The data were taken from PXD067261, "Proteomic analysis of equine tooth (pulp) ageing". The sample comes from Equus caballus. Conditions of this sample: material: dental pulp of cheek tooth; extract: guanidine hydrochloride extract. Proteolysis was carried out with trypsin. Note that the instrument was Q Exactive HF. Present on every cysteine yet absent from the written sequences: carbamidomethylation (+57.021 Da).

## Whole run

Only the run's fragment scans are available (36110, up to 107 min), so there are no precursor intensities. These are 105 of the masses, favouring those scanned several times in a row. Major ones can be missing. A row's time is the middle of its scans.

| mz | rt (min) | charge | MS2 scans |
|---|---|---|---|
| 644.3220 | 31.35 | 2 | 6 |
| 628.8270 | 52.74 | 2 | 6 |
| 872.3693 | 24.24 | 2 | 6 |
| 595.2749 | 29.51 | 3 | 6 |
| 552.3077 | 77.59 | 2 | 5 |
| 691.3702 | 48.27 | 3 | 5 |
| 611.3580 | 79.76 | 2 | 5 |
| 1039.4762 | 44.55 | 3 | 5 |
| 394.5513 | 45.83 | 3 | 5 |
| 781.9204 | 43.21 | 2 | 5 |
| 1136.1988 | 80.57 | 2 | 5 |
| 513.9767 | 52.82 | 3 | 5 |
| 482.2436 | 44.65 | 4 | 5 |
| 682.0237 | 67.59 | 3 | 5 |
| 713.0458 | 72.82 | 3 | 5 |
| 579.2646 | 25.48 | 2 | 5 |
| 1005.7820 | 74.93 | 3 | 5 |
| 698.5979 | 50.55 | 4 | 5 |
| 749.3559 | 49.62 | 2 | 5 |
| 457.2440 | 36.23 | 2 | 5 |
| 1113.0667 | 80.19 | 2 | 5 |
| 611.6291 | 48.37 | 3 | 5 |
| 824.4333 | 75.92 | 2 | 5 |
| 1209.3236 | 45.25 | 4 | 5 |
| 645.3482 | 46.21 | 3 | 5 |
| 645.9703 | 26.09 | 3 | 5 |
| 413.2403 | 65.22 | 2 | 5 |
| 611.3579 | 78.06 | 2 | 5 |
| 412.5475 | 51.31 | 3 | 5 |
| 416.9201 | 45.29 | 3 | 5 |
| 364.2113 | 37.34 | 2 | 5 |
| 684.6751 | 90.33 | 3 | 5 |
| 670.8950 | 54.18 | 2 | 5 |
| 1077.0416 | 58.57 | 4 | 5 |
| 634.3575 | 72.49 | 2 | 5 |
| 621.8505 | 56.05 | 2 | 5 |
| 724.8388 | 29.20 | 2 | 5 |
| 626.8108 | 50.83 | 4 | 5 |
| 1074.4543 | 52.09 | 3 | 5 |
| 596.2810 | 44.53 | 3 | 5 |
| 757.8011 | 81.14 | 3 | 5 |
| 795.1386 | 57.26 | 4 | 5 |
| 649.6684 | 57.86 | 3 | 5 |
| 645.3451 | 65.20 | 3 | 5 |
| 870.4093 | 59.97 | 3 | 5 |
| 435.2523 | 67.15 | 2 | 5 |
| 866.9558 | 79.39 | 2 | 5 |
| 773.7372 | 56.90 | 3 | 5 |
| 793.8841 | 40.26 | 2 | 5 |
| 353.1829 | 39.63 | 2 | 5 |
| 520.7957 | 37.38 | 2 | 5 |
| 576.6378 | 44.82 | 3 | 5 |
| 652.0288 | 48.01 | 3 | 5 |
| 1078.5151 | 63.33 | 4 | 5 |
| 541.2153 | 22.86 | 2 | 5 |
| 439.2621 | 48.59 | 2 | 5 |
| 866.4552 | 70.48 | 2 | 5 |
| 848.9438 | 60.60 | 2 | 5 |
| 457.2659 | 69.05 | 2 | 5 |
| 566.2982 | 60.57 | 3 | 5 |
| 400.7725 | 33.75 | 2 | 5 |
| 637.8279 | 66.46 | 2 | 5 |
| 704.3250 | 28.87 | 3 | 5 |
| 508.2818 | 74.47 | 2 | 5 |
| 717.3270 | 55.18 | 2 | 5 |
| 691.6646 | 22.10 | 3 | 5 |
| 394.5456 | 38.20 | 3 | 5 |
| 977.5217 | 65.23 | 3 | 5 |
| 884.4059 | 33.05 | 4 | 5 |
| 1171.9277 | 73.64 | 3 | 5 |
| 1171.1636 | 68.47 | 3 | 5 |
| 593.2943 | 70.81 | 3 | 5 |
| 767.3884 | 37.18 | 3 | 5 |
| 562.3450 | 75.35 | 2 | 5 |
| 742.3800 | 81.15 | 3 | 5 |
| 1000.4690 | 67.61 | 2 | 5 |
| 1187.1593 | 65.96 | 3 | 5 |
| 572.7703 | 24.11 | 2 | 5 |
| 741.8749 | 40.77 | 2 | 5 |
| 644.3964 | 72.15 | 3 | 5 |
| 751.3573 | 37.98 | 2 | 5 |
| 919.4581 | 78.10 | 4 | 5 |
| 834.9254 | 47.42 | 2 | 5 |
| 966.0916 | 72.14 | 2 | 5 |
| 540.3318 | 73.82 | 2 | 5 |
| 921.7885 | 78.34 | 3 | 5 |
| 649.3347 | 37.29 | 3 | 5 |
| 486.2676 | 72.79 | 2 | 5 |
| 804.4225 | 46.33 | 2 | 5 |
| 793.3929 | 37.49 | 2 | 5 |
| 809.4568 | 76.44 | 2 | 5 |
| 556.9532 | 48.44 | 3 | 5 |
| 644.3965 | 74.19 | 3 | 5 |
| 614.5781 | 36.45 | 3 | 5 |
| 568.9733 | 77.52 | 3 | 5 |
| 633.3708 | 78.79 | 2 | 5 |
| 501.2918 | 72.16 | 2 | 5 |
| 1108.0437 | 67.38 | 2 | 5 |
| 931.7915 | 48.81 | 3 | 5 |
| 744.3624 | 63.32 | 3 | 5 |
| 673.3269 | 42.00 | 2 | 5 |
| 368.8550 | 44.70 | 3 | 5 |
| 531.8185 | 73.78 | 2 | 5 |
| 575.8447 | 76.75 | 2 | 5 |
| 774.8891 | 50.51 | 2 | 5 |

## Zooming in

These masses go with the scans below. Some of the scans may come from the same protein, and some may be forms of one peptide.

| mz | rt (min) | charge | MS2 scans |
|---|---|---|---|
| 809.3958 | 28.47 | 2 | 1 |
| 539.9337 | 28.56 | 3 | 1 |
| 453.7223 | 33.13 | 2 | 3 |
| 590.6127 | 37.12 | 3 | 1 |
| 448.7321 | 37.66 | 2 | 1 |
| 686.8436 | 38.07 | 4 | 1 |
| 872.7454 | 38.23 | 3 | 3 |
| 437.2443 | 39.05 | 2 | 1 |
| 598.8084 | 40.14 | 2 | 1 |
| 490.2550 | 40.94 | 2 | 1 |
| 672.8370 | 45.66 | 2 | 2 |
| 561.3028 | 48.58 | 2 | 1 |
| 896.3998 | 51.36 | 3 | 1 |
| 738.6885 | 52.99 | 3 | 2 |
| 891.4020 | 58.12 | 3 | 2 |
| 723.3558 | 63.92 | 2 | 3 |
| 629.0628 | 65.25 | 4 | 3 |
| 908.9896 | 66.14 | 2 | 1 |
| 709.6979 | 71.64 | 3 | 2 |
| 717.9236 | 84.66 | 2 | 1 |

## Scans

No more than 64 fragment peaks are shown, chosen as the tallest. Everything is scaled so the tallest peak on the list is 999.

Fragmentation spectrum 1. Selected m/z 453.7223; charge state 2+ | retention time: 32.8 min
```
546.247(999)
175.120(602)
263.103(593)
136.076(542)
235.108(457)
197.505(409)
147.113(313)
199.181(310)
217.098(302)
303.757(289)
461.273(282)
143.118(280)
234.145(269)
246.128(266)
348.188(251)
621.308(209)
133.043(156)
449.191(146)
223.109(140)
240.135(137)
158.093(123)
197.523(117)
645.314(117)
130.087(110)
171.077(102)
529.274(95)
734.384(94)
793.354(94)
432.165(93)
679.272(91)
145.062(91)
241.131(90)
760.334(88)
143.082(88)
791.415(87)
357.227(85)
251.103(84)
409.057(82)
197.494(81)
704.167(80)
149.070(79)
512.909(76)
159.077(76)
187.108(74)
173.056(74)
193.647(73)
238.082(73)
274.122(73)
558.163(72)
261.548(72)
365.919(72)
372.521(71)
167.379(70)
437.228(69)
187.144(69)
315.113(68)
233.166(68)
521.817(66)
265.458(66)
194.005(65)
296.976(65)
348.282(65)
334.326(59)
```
Interpretation: LCGDISNK - 0.90
Source protein: Protein-lysine N-methyltransferase SMYD4 (SMYD4, F6YNP6)
Explained peaks:
y1-NH3+ 130.087
C(cam) immonium 133.043
y1+ 147.113
a2+ 246.128
b2+ 274.122
y3+ 348.188
y4+ 461.273
b7+ 760.334
y7+ 793.354

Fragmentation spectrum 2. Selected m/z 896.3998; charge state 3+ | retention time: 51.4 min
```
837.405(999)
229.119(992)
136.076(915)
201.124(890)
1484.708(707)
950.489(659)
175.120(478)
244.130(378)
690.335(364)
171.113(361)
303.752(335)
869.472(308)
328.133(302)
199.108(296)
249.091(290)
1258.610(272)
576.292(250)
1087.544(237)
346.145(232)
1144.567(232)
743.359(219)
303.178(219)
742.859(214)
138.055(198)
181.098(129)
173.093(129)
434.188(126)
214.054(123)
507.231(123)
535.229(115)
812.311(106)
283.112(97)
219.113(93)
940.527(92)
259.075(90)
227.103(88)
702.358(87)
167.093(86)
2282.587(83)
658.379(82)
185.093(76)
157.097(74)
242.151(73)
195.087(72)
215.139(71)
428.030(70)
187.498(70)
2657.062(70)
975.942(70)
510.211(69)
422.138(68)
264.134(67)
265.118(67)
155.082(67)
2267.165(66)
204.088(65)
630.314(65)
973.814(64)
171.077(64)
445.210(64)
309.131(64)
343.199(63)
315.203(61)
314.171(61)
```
Interpretation: VEYPTM(+15.99)YSTDPENGHLFNCIQR - 0.99
Source protein: Glutathione S-transferase 3, mitochondrial (MGST3, F6Z037)
Explained peaks:
Y immonium 136.076
internal-GH-CO 167.093
internal-PT-CO 171.113
y1+ 175.120
internal-PT-H2O 181.098
internal-GH 195.087
internal-PT 199.108
a2+ 201.124
internal-PE 227.103
b2+ 229.119
internal-IQ 242.151
internal-TM(+15.99) 249.091
y2+ 303.178
internal-NGH 309.131
internal-PTM(+15.99)-H2O 328.133
internal-PTM(+15.99) 346.145
internal-PENGH 535.229
y4+ 576.292
y5+ 690.335
y12++ 742.859
y12++ M+1 743.359
y6+ 837.405
y7+ 950.489
y16++ 975.942
y8+ 1087.544
y9+ 1144.567
y10+ 1258.610
y12+ 1484.708

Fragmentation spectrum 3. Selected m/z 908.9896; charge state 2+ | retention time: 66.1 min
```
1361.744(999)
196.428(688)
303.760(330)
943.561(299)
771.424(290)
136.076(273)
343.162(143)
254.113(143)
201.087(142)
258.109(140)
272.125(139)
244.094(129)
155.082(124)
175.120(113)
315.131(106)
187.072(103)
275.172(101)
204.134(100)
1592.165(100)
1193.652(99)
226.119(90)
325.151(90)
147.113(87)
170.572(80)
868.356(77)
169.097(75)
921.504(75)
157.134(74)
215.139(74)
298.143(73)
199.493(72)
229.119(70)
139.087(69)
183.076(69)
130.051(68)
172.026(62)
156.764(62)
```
Interpretation: EAAALPASYGTAILALER - 0.90
Source protein: Enoyl reductase (ER) domain-containing protein (LOC100062369, F7CZS1)
Explained peaks:
Y immonium 136.076
internal-PA 169.097
y1+ 175.120
b2-H2O+ 183.076
b2+ 201.087
b3-H2O+ 254.113
b3+ 272.125
b4-H2O+ 325.151
b4+ 343.162
y9+ 943.561
y11+ 1193.652
y13+ 1361.744

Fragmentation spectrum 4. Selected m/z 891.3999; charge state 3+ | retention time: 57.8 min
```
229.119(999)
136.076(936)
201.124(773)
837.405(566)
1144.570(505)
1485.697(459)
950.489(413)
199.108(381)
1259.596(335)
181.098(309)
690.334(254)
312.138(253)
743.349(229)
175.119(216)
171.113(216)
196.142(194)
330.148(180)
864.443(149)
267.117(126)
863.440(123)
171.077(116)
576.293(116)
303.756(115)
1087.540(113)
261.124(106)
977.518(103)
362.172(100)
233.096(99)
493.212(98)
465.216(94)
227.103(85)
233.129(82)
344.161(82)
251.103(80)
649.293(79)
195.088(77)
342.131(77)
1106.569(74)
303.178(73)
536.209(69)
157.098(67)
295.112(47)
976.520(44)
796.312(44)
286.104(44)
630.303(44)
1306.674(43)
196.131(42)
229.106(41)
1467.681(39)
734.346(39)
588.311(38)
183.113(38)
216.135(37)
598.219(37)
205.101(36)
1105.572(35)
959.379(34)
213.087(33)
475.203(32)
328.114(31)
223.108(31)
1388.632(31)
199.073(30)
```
Against scan 2, this peptide measures about 15.00 Da lighter. The peaks in common include that scan's y1+, y2+, y4+, y5+, y6+, y7+, y8+ and y9+.
Interpretation: VEYPTMYSTDPEN(+0.98)GHLFNCIQR - 0.99
Source protein: Glutathione S-transferase 3, mitochondrial (MGST3, F6Z037)
Explained peaks:
Y immonium 136.076
internal-PT-CO 171.113
y1+ 175.119
internal-PT-H2O 181.098
internal-GH 195.088
internal-PT 199.108
a2+ 201.124
internal-TM-CO 205.101
internal-DP 213.087
internal-YS-CO 223.108
internal-PE 227.103
b2+ 229.119
internal-TM 233.096
internal-YP-CO 233.129
internal-YS 251.103
internal-YP 261.124
internal-MY-CO 267.117
internal-MY 295.112
y2+ 303.178
internal-PTM-H2O 312.138
internal-PTM 330.148
internal-DPE 342.131
internal-YPT-H2O 344.161
internal-YPT 362.172
internal-YPTM 493.212
internal-PEN(+0.98)GH 536.209
y4+ 576.293
y10++ 630.303
internal-PEN(+0.98)GHL 649.293
y5+ 690.334
y12-H2O++ 734.346
y12++ 743.349
y6+ 837.405
y7+ 950.489
y8+ 1087.540
y9+ 1144.570
y10+ 1259.596
y11+ 1388.632
y12-H2O+ 1467.681
y12+ 1485.697

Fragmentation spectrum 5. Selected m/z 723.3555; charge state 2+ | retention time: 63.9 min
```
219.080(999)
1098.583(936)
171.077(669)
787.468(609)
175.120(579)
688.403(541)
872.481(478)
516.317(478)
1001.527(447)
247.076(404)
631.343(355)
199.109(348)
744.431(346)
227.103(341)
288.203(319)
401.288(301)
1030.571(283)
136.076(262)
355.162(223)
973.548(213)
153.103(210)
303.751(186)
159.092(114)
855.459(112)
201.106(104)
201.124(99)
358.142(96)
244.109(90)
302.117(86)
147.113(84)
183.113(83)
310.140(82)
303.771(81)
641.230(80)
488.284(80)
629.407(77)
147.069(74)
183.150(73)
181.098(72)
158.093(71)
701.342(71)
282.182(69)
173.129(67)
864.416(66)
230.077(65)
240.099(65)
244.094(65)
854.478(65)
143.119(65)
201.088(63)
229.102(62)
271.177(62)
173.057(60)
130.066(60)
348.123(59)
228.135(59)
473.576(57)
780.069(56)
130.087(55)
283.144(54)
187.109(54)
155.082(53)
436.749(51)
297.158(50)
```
Interpretation: DMTPEQLDDILR - 0.99
Source protein: Sodium/potassium-transporting ATPase subunit alpha-1 (ATP1A1, P18907)
Explained peaks:
y1-NH3+ 158.093
y1+ 175.120
internal-TP-H2O 181.098
internal-TP 199.109
a2+ 219.080
internal-PE 227.103
b2+ 247.076
y2-NH3+ 271.177
y2+ 288.203
b3+ 348.123
internal-PEQ 355.162
y3+ 401.288
y7++ 436.749
y4+ 516.317
y5+ 631.343
y6+ 744.431
y7-H2O+ 854.478
y7-NH3+ 855.459
y7+ 872.481
y8+ 1001.527
y9+ 1098.583
Probable co-eluting peptide: AGDGDGWVSLAELR (2+), giving b3+ 244.094, y4+ 488.284, y6+ 688.403, y7+ 787.468, y8+ 973.548, y9+ 1030.571

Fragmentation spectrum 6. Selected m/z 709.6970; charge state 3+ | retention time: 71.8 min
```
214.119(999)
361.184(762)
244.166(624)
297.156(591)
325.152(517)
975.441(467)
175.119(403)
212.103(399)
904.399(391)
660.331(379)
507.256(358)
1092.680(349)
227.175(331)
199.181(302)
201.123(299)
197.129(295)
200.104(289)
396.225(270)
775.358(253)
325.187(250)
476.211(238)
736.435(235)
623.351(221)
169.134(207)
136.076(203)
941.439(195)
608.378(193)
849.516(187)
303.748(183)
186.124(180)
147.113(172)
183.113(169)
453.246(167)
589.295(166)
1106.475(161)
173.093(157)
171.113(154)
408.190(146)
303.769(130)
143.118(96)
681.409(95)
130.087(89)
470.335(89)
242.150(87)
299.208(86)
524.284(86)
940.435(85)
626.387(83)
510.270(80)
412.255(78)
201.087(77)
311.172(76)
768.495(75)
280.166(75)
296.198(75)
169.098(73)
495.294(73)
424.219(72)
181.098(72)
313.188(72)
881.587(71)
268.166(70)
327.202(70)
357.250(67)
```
Interpretation: ILLQGTPVAQMAEDAIDGER - 0.99
Source protein: Complement C3 (C3, A0A9L0RG95)
Explained peaks:
y1+ 175.119
y3++ 181.098
a2+ 199.181
b2+ 227.175
internal-PVA 268.166
y3+ 361.184
internal-PVAQ 396.225
internal-LLQG 412.255
y4+ 476.211
y5+ 589.295
b6-H2O+ 608.378
b6+ 626.387
y6+ 660.331
y7+ 775.358
y8+ 904.399
y9+ 975.441
y10+ 1106.475

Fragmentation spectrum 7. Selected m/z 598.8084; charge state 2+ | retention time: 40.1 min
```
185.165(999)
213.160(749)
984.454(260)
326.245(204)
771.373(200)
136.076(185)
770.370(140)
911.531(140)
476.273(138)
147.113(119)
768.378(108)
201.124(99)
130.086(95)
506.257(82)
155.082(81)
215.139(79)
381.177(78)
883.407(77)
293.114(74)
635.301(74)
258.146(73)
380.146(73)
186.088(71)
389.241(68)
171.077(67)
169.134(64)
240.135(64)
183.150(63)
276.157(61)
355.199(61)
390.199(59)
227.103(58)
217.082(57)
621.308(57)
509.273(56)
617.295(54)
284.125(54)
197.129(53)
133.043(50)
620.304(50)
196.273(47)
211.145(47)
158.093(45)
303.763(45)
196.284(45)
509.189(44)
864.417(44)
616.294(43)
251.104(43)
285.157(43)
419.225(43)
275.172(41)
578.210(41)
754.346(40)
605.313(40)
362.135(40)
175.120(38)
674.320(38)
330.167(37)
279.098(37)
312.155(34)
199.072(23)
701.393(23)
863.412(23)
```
Interpretation: VITDYESLEK - 0.99
Source protein: Purine nucleoside phosphorylase (LOC100072592, A0A9L0SGN6)
Explained peaks:
y1-NH3+ 130.086
Y immonium 136.076
y1+ 147.113
a2+ 185.165
internal-IT-H2O 197.129
internal-TD-H2O 199.072
internal-SL 201.124
b2+ 213.160
internal-IT 215.139
internal-TD 217.082
internal-DY-CO 251.104
y2-H2O+ 258.146
y2+ 276.157
internal-DY 279.098
internal-YE 293.114
internal-ITD-H2O 312.155
internal-ITD 330.167
internal-TDY-H2O 362.135
internal-TDY 380.146
y3+ 389.241
y4+ 476.273
internal-TDYE 509.189
y5+ 605.313
y6+ 768.378
y7+ 883.407
y8+ 984.454
Probable co-eluting peptide: LPVGSQCSVDLESGSGAK (3+), giving b2+ 211.145, y3+ 275.172, y5+ 419.225, y6+ 506.257, y7+ 635.301, y9+ 863.412

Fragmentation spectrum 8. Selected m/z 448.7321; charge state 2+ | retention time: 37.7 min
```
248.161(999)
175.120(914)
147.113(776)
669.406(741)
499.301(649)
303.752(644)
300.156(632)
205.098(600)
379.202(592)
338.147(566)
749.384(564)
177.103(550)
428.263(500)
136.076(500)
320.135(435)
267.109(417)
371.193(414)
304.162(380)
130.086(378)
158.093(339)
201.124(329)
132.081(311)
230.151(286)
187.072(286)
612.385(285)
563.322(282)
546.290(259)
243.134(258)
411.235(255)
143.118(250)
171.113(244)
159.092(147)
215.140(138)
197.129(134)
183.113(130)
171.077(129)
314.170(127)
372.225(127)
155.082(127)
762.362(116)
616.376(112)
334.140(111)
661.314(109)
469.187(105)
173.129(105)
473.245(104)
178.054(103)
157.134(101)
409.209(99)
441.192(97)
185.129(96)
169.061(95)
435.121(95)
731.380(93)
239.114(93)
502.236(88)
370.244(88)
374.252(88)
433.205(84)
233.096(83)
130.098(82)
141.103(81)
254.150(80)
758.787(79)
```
Interpretation: FGELAMTK - 0.99
Source protein: Trifunctional enzyme subunit alpha, mitochondrial (HADHA, A0A9L0R7T0)
Explained peaks:
y1-NH3+ 130.086
y1+ 147.113
a2+ 177.103
b2+ 205.098
y2-H2O+ 230.151
y2+ 248.161
internal-GEL 300.156
internal-ELA 314.170
b3+ 334.140
internal-GELA 371.193
y3+ 379.202
y5+ 563.322
y7-H2O+ 731.380
y7+ 749.384
Probable co-eluting peptide: HEAMITDLEER (3+), giving y1+ 175.120, b2+ 267.109, y2+ 304.162, b3+ 338.147, y3+ 433.205, b4+ 469.187, y4+ 546.290, y5+ 661.314, y6+ 762.362

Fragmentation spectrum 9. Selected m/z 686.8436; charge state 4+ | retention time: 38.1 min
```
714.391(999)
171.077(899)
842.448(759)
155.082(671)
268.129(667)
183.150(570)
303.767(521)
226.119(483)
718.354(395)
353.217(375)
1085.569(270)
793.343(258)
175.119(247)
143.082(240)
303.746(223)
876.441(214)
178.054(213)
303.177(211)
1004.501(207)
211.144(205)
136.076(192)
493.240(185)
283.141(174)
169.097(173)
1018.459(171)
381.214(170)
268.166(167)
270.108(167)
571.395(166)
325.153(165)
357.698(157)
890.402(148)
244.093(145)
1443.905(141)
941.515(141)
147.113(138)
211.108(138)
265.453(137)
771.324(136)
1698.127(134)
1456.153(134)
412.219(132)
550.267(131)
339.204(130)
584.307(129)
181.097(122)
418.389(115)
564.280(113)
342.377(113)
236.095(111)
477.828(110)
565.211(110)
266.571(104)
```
Interpretation: unidentified

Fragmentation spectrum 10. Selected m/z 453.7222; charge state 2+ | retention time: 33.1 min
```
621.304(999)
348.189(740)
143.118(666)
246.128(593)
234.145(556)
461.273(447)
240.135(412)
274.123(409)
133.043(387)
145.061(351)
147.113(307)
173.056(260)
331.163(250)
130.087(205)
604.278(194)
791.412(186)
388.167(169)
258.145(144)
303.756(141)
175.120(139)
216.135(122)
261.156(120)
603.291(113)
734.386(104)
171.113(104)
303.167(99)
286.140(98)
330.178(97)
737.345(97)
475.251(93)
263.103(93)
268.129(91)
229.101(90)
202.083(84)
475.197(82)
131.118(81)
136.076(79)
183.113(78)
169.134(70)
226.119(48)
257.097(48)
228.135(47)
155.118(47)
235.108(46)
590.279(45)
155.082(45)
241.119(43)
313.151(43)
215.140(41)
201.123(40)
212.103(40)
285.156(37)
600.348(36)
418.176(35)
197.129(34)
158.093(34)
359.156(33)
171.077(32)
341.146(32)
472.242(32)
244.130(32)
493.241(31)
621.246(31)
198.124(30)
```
The same precursor as scan 1 and at about the same time. The peaks in common include scan 1's b2+, y1+, y3+ and y4+.
Interpretation: LCGDISNK - 0.95
Source protein: Protein-lysine N-methyltransferase SMYD4 (SMYD4, F6YNP6)
Explained peaks:
y1-NH3+ 130.087
C(cam) immonium 133.043
y1+ 147.113
y2-NH3+ 244.130
a2+ 246.128
y2+ 261.156
b2+ 274.123
internal-GDI 286.140
y3-H2O+ 330.178
y3-NH3+ 331.163
y3+ 348.189
y4+ 461.273

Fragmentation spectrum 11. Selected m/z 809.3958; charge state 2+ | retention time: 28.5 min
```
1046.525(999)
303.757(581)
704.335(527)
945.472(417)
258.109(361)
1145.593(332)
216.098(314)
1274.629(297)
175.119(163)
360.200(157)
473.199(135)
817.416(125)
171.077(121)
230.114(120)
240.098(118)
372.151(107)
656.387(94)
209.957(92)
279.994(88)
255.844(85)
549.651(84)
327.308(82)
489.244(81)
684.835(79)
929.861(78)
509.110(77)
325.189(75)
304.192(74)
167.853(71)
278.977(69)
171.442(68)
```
Interpretation: TNQEVTQISQEGQR - 0.99
Source protein: Trifunctional enzyme subunit alpha, mitochondrial (HADHA, A0A9L0R7T0)
Explained peaks:
y1+ 175.119
b2+ 216.098
internal-TQ 230.114
internal-QE-H2O 240.098
internal-QE 258.109
y3+ 360.200
internal-NQE 372.151
b4+ 473.199
y4+ 489.244
y6+ 704.335
y7+ 817.416
y8+ 945.472
y9+ 1046.525
y10+ 1145.593
y11+ 1274.629

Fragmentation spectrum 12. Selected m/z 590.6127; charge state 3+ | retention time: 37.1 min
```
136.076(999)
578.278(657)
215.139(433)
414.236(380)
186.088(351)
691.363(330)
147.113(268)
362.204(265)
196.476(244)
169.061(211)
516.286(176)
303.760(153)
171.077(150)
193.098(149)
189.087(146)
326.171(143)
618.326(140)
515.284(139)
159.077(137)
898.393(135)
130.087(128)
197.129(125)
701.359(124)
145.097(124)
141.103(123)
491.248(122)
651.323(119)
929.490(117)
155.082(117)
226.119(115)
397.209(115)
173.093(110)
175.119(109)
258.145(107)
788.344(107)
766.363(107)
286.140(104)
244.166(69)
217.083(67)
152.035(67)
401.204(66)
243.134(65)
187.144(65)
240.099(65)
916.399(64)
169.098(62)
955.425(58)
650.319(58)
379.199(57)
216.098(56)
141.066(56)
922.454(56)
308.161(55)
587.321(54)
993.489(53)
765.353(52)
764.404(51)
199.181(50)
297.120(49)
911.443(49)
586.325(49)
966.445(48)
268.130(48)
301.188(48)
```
Interpretation: TGIEQGSDAGYLSESQK - 0.99
Source protein: Trifunctional enzyme subunit alpha, mitochondrial (HADHA, A0A9L0R7T0)
Explained peaks:
y1-NH3+ 130.087
Y immonium 136.076
b2-H2O+ 141.066
y1+ 147.113
b2+ 159.077
y3-NH3++ 173.093
internal-QG 186.088
internal-SE-CO 189.087
internal-IE-CO 215.139
internal-SQ 216.098
internal-SE 217.083
internal-IE 243.134
a3+ 244.166
y2-NH3+ 258.145
y3+ 362.204
b4+ 401.204
y4+ 491.248
y5+ 578.278
y6+ 691.363
b8+ 788.344
b10-H2O+ 898.393
y8+ 911.443
b10+ 916.399

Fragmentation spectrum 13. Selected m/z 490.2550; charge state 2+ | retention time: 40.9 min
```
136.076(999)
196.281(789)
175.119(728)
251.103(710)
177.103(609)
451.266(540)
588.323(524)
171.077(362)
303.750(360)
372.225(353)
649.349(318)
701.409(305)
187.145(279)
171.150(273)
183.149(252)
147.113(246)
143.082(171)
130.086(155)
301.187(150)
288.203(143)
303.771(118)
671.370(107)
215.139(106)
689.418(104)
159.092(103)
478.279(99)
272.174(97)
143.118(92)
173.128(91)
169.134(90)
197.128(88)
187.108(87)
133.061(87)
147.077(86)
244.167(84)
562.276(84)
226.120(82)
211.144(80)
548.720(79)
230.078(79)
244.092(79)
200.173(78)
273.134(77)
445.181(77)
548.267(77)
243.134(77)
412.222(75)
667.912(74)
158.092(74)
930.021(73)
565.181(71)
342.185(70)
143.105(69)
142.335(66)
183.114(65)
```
Interpretation: DYLHYIR - 0.85 or other - 0.15
Source protein: Ribosomal protein S11 (RPS11, F7DU34)
Explained peaks:
Y immonium 136.076
y1-NH3+ 158.092
y1+ 175.119
a2+ 251.103
y2+ 288.203
y3+ 451.266
y4+ 588.323
y5+ 701.409

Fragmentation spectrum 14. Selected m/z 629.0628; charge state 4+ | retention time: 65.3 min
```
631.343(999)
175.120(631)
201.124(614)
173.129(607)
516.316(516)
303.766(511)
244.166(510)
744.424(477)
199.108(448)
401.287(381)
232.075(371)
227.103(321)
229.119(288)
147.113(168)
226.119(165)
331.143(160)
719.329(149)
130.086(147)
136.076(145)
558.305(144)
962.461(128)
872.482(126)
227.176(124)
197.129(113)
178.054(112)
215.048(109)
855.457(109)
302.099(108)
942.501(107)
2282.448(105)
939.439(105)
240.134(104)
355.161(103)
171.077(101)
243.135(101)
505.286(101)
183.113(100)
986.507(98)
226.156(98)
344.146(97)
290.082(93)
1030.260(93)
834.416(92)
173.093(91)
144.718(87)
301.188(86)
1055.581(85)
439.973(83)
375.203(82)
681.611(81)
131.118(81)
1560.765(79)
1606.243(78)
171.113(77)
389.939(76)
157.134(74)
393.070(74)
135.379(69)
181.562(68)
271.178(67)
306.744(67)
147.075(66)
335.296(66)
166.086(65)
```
Interpretation: ACVVHGSDLKDMTPEQLDDILR picked at isotope +1 - 0.90
Source protein: Sodium/potassium-transporting ATPase subunit alpha-1 (ATP1A1, P18907)
Explained peaks:
y1+ 175.120
b2+ 232.075
y2-NH3+ 271.178
b3+ 331.143
internal-LDD 344.146
internal-PEQ 355.161
y3+ 401.287
y4+ 516.316
y5+ 631.343
y6+ 744.424
y7-NH3+ 855.457
y7+ 872.482
b9+ 939.439

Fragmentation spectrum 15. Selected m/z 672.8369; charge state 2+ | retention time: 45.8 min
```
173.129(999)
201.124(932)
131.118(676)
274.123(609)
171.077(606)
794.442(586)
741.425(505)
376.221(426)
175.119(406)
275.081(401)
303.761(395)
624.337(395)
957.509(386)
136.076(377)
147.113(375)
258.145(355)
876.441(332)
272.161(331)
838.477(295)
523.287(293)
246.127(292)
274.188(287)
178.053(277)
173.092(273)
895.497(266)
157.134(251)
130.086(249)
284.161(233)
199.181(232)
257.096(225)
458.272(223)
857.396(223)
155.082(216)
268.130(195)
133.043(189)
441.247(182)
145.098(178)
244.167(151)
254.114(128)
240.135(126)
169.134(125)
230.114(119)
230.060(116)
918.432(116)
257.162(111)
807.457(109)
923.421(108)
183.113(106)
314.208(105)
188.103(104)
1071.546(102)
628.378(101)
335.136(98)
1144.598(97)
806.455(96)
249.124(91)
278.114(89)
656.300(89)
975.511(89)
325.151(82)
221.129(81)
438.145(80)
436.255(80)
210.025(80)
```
Interpretation: ICNYGLTFTQK - 0.99
Source protein: Non-selective voltage-gated ion channel VDAC3 (VDAC3, A0A3Q2LEJ5)
Explained peaks:
y1-NH3+ 130.086
C(cam) immonium 133.043
Y immonium 136.076
y1+ 147.113
a2+ 246.127
y2-H2O+ 257.162
y2-NH3+ 258.145
internal-GLT 272.161
b2+ 274.123
internal-NYG 335.136
y3+ 376.221
internal-CNY 438.145
y4+ 523.287
y5+ 624.337
y7+ 794.442
y8+ 957.509
y9+ 1071.546

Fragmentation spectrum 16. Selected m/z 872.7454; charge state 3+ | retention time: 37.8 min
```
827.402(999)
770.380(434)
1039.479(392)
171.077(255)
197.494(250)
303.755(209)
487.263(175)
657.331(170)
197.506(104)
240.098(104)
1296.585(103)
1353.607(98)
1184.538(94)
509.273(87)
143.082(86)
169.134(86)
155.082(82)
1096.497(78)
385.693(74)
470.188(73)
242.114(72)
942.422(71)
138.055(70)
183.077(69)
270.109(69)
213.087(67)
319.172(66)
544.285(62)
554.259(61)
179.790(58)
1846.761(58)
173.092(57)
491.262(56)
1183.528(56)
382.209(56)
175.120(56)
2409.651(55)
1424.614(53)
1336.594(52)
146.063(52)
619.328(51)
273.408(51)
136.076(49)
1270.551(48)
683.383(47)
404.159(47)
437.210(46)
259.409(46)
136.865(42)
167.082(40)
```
Interpretation: AATGAPLTAPRAAPGSPGTSCSCCAAR - 0.30 or SQAYSSSQRTSSYSRTFGPASGFR picked at isotope +1 - 0.25 or other - 0.45
Explained peaks for the first candidate:
b2+ 143.082
y1+ 175.120
b8+ 683.383

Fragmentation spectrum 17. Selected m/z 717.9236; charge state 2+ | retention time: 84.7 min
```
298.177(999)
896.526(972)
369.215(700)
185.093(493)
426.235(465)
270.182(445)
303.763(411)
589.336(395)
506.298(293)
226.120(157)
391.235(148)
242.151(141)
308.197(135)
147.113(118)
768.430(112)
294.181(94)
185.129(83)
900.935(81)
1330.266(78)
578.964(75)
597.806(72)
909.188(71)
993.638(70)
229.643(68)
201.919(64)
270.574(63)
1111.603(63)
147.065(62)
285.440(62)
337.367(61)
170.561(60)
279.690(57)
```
Interpretation: (+42.01)-AALAGLPPLPTPFK - 0.99
Source protein: Vesicle trafficking 1 (VTA1, A0A9L0RNQ0)
Explained peaks:
y1+ 147.113
b2+ 185.093
internal-AL 185.129
internal-LAG 242.151
a3+ 270.182
y2+ 294.181
b3+ 298.177
internal-LPP 308.197
b4+ 369.215
y3+ 391.235
b5+ 426.235
internal-PPLPT 506.298
y5+ 589.336
y8+ 896.526

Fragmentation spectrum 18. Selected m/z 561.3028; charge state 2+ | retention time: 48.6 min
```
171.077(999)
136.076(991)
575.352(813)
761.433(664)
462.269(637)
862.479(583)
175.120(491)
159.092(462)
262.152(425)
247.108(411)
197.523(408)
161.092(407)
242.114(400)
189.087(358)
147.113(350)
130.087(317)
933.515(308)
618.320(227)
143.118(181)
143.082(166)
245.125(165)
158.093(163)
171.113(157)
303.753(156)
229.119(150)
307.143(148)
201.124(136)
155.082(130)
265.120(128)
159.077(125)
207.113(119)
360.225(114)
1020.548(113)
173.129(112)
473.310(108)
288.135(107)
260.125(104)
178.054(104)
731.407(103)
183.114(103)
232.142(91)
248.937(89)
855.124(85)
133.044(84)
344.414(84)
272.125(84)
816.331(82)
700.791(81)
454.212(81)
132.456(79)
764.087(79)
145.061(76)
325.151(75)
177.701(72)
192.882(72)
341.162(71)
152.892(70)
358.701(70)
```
Interpretation: TSATWLSLSR - 0.99
Source protein: Sodium/potassium-transporting ATPase subunit alpha-1 (ATP1A1, P18907)
Explained peaks:
y1-NH3+ 158.093
internal-SA 159.077
W immonium 159.092
a2+ 161.092
b2-H2O+ 171.077
internal-LS-CO 173.129
y1+ 175.120
internal-LS-H2O 183.114
b2+ 189.087
internal-LS 201.124
b3-H2O+ 242.114
y2-NH3+ 245.125
b3+ 260.125
y2+ 262.152
internal-TW 288.135
y4+ 462.269
y5+ 575.352
y6+ 761.433
y7+ 862.479
y8+ 933.515
y9+ 1020.548

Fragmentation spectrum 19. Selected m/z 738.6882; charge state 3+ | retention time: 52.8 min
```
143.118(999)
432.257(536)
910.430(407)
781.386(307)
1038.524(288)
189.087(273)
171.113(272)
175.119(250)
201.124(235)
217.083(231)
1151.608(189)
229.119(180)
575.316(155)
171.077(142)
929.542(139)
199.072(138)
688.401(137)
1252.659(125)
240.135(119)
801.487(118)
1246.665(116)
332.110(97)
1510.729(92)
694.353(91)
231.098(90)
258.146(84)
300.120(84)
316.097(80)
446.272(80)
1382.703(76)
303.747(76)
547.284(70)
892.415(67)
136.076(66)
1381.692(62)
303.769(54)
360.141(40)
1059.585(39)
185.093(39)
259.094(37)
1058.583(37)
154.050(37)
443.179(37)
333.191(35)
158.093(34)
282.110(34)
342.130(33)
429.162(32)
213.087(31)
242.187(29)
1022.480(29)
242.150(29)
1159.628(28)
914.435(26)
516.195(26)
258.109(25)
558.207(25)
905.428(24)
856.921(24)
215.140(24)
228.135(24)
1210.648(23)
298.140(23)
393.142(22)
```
Interpretation: GLSEDTTEETLKESFDGSIR - 0.99
Source protein: Nucleolin (NCL, F6X3K0)
Explained peaks:
a2+ 143.118
y1-NH3+ 158.093
b2+ 171.113
y1+ 175.119
internal-SE-CO 189.087
internal-SE-H2O 199.072
internal-LS 201.124
internal-TE-H2O 213.087
internal-TL 215.140
internal-SE 217.083
internal-TE 231.098
b3-H2O+ 240.135
internal-LK 242.187
b3+ 258.146
internal-EE 259.094
internal-SED 332.110
internal-TEE-H2O 342.130
internal-TEE 360.141
y4+ 432.257
y5+ 547.284
y6+ 694.353
y7+ 781.386
y15++ 856.921
y8-H2O+ 892.415
y16-H2O++ 905.428
y8+ 910.430
y16++ 914.435
y18++ 1022.480
y9+ 1038.524
y10+ 1151.608
y11+ 1252.659
y12+ 1381.692
y12+ M+1 1382.703
y13+ 1510.729

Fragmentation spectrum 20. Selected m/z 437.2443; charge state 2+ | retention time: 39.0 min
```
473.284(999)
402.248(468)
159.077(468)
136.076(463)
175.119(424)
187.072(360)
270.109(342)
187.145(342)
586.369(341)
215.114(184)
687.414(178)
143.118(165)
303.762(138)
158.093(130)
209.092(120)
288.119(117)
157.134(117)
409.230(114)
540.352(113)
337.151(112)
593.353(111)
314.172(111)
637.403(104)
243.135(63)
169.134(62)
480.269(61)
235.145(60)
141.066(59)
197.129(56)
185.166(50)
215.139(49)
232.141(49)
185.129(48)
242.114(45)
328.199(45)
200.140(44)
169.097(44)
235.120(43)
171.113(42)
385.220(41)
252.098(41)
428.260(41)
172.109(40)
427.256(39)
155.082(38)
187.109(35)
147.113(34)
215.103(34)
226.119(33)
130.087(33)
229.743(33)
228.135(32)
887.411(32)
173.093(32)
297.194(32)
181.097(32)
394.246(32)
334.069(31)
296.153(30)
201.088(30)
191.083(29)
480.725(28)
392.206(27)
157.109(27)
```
Interpretation: DATLAGLGR - 0.99
Source protein: Trifunctional enzyme subunit alpha, mitochondrial (HADHA, A0A9L0R7T0)
Explained peaks:
internal-GL-CO 143.118
internal-AT-H2O 155.082
y1-H2O+ 157.109
internal-LA-CO 157.134
y1-NH3+ 158.093
a2+ 159.077
internal-GL 171.113
internal-AT 173.093
y1+ 175.119
internal-LA 185.129
b2+ 187.072
internal-TL-CO 187.145
internal-TL-H2O 197.129
y2-NH3+ 215.114
internal-TL 215.139
internal-GLG 228.135
y2+ 232.141
b3-H2O+ 270.109
b3+ 288.119
y3-NH3+ 328.199
y4-NH3+ 385.220
y4+ 402.248
y5+ 473.284
y6+ 586.369
y7+ 687.414

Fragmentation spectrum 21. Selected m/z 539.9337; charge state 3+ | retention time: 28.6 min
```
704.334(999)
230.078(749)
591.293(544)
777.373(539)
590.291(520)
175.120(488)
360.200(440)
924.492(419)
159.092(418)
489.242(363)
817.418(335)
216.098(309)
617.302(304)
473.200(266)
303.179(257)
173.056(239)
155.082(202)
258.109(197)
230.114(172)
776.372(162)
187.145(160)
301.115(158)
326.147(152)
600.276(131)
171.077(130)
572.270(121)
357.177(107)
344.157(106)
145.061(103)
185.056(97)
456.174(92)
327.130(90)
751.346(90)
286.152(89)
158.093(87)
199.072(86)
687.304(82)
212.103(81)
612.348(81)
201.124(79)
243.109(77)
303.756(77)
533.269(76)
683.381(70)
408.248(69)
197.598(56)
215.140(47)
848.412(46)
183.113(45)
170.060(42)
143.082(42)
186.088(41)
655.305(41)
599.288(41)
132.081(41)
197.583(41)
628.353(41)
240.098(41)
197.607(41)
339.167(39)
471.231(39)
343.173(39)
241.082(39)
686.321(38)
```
Same neutral mass as scan 11, in a different charge state and at about the same time. Recurring here: that scan's b2+, b4+, y1+, y3+, y4+, y6+ and y7+.
Interpretation: TNQEVTQISQEGQR - 0.99
Source protein: Trifunctional enzyme subunit alpha, mitochondrial (HADHA, A0A9L0R7T0)
Explained peaks:
y1-NH3+ 158.093
y1+ 175.120
internal-VT-H2O 183.113
internal-GQ 186.088
b2-NH3+ 199.072
internal-VT 201.124
internal-TQ-H2O 212.103
b2+ 216.098
internal-TQ 230.114
internal-QE-H2O 240.098
internal-NQ 243.109
internal-QE 258.109
y2-NH3+ 286.152
y2+ 303.179
b3-H2O+ 326.147
b3-NH3+ 327.130
internal-QEV-H2O 339.167
y3-NH3+ 343.173
b3+ 344.157
internal-QEV 357.177
y3+ 360.200
b4-NH3+ 456.174
y4-H2O+ 471.231
b4+ 473.200
y4+ 489.242
b5+ 572.270
y5-H2O+ 599.288
y5-NH3+ 600.276
y5+ 617.302
b6-H2O+ 655.305
y6-H2O+ 686.321
y6-NH3+ 687.304
y6+ 704.334
y7+ 817.418
Probable co-eluting peptide: DGGAWGTEQR (2+), giving b2+ 173.056, b3+ 230.078, b4+ 301.115, y4+ 533.269, y5+ 590.291, y6+ 776.372

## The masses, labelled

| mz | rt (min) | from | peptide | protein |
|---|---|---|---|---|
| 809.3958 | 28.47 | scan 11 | TNQEVTQISQEGQR | HADHA |
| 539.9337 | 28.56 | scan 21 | TNQEVTQISQEGQR | HADHA |
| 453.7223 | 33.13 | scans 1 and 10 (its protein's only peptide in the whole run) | LCGDISNK | SMYD4 (rests on one peptide) |
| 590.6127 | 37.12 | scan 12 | TGIEQGSDAGYLSESQK | HADHA |
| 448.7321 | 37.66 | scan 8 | FGELAMTK | HADHA |
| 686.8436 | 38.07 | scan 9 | unknown | - |
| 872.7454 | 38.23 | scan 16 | AATGAPLTAPRAAPGSPGTSCSCCAAR (only a guess) | - |
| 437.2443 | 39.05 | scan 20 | DATLAGLGR | HADHA |
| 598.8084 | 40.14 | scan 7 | VITDYESLEK | Purine nucleoside phosphorylase (A0A9L0SGN6) |
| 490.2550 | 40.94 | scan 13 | DYLHYIR | RPS11 |
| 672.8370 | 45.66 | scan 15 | ICNYGLTFTQK | VDAC3 |
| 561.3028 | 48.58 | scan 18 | TSATWLSLSR | ATP1A1 |
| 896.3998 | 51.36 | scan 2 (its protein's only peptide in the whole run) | VEYPTM(+15.99)YSTDPENGHLFNCIQR | MGST3 (rests on one peptide) |
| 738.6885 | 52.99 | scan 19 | GLSEDTTEETLKESFDGSIR | NCL |
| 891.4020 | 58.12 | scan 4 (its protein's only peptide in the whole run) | VEYPTMYSTDPEN(+0.98)GHLFNCIQR | MGST3 (rests on one peptide) |
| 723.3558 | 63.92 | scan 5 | DMTPEQLDDILR | ATP1A1 |
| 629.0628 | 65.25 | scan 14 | ACVVHGSDLKDMTPEQLDDILR picked at isotope +1 | ATP1A1 |
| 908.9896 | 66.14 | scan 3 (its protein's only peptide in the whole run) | EAAALPASYGTAILALER | Enoyl reductase (ER) domain-containing protein (F7CZS1) (rests on one peptide) |
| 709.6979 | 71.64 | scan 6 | ILLQGTPVAQMAEDAIDGER | Complement C3 (A0A9L0RG95) |
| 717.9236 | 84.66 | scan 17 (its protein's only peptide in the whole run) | (+42.01)-AALAGLPPLPTPFK | VTA1 (rests on one peptide) |

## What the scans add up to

- Scans 5, 14 and 18: 3 peptides of Sodium/potassium-transporting ATPase subunit alpha-1 (ATP1A1, P18907). These scans cover residues 412-421 and 660-681 of its 1021 residues.
- Scans 8, 11, 12, 20 and 21: 4 peptides of Trifunctional enzyme subunit alpha, mitochondrial (HADHA, A0A9L0R7T0). These scans cover residues 97-110, 295-319 and 376-384 of its 748 residues.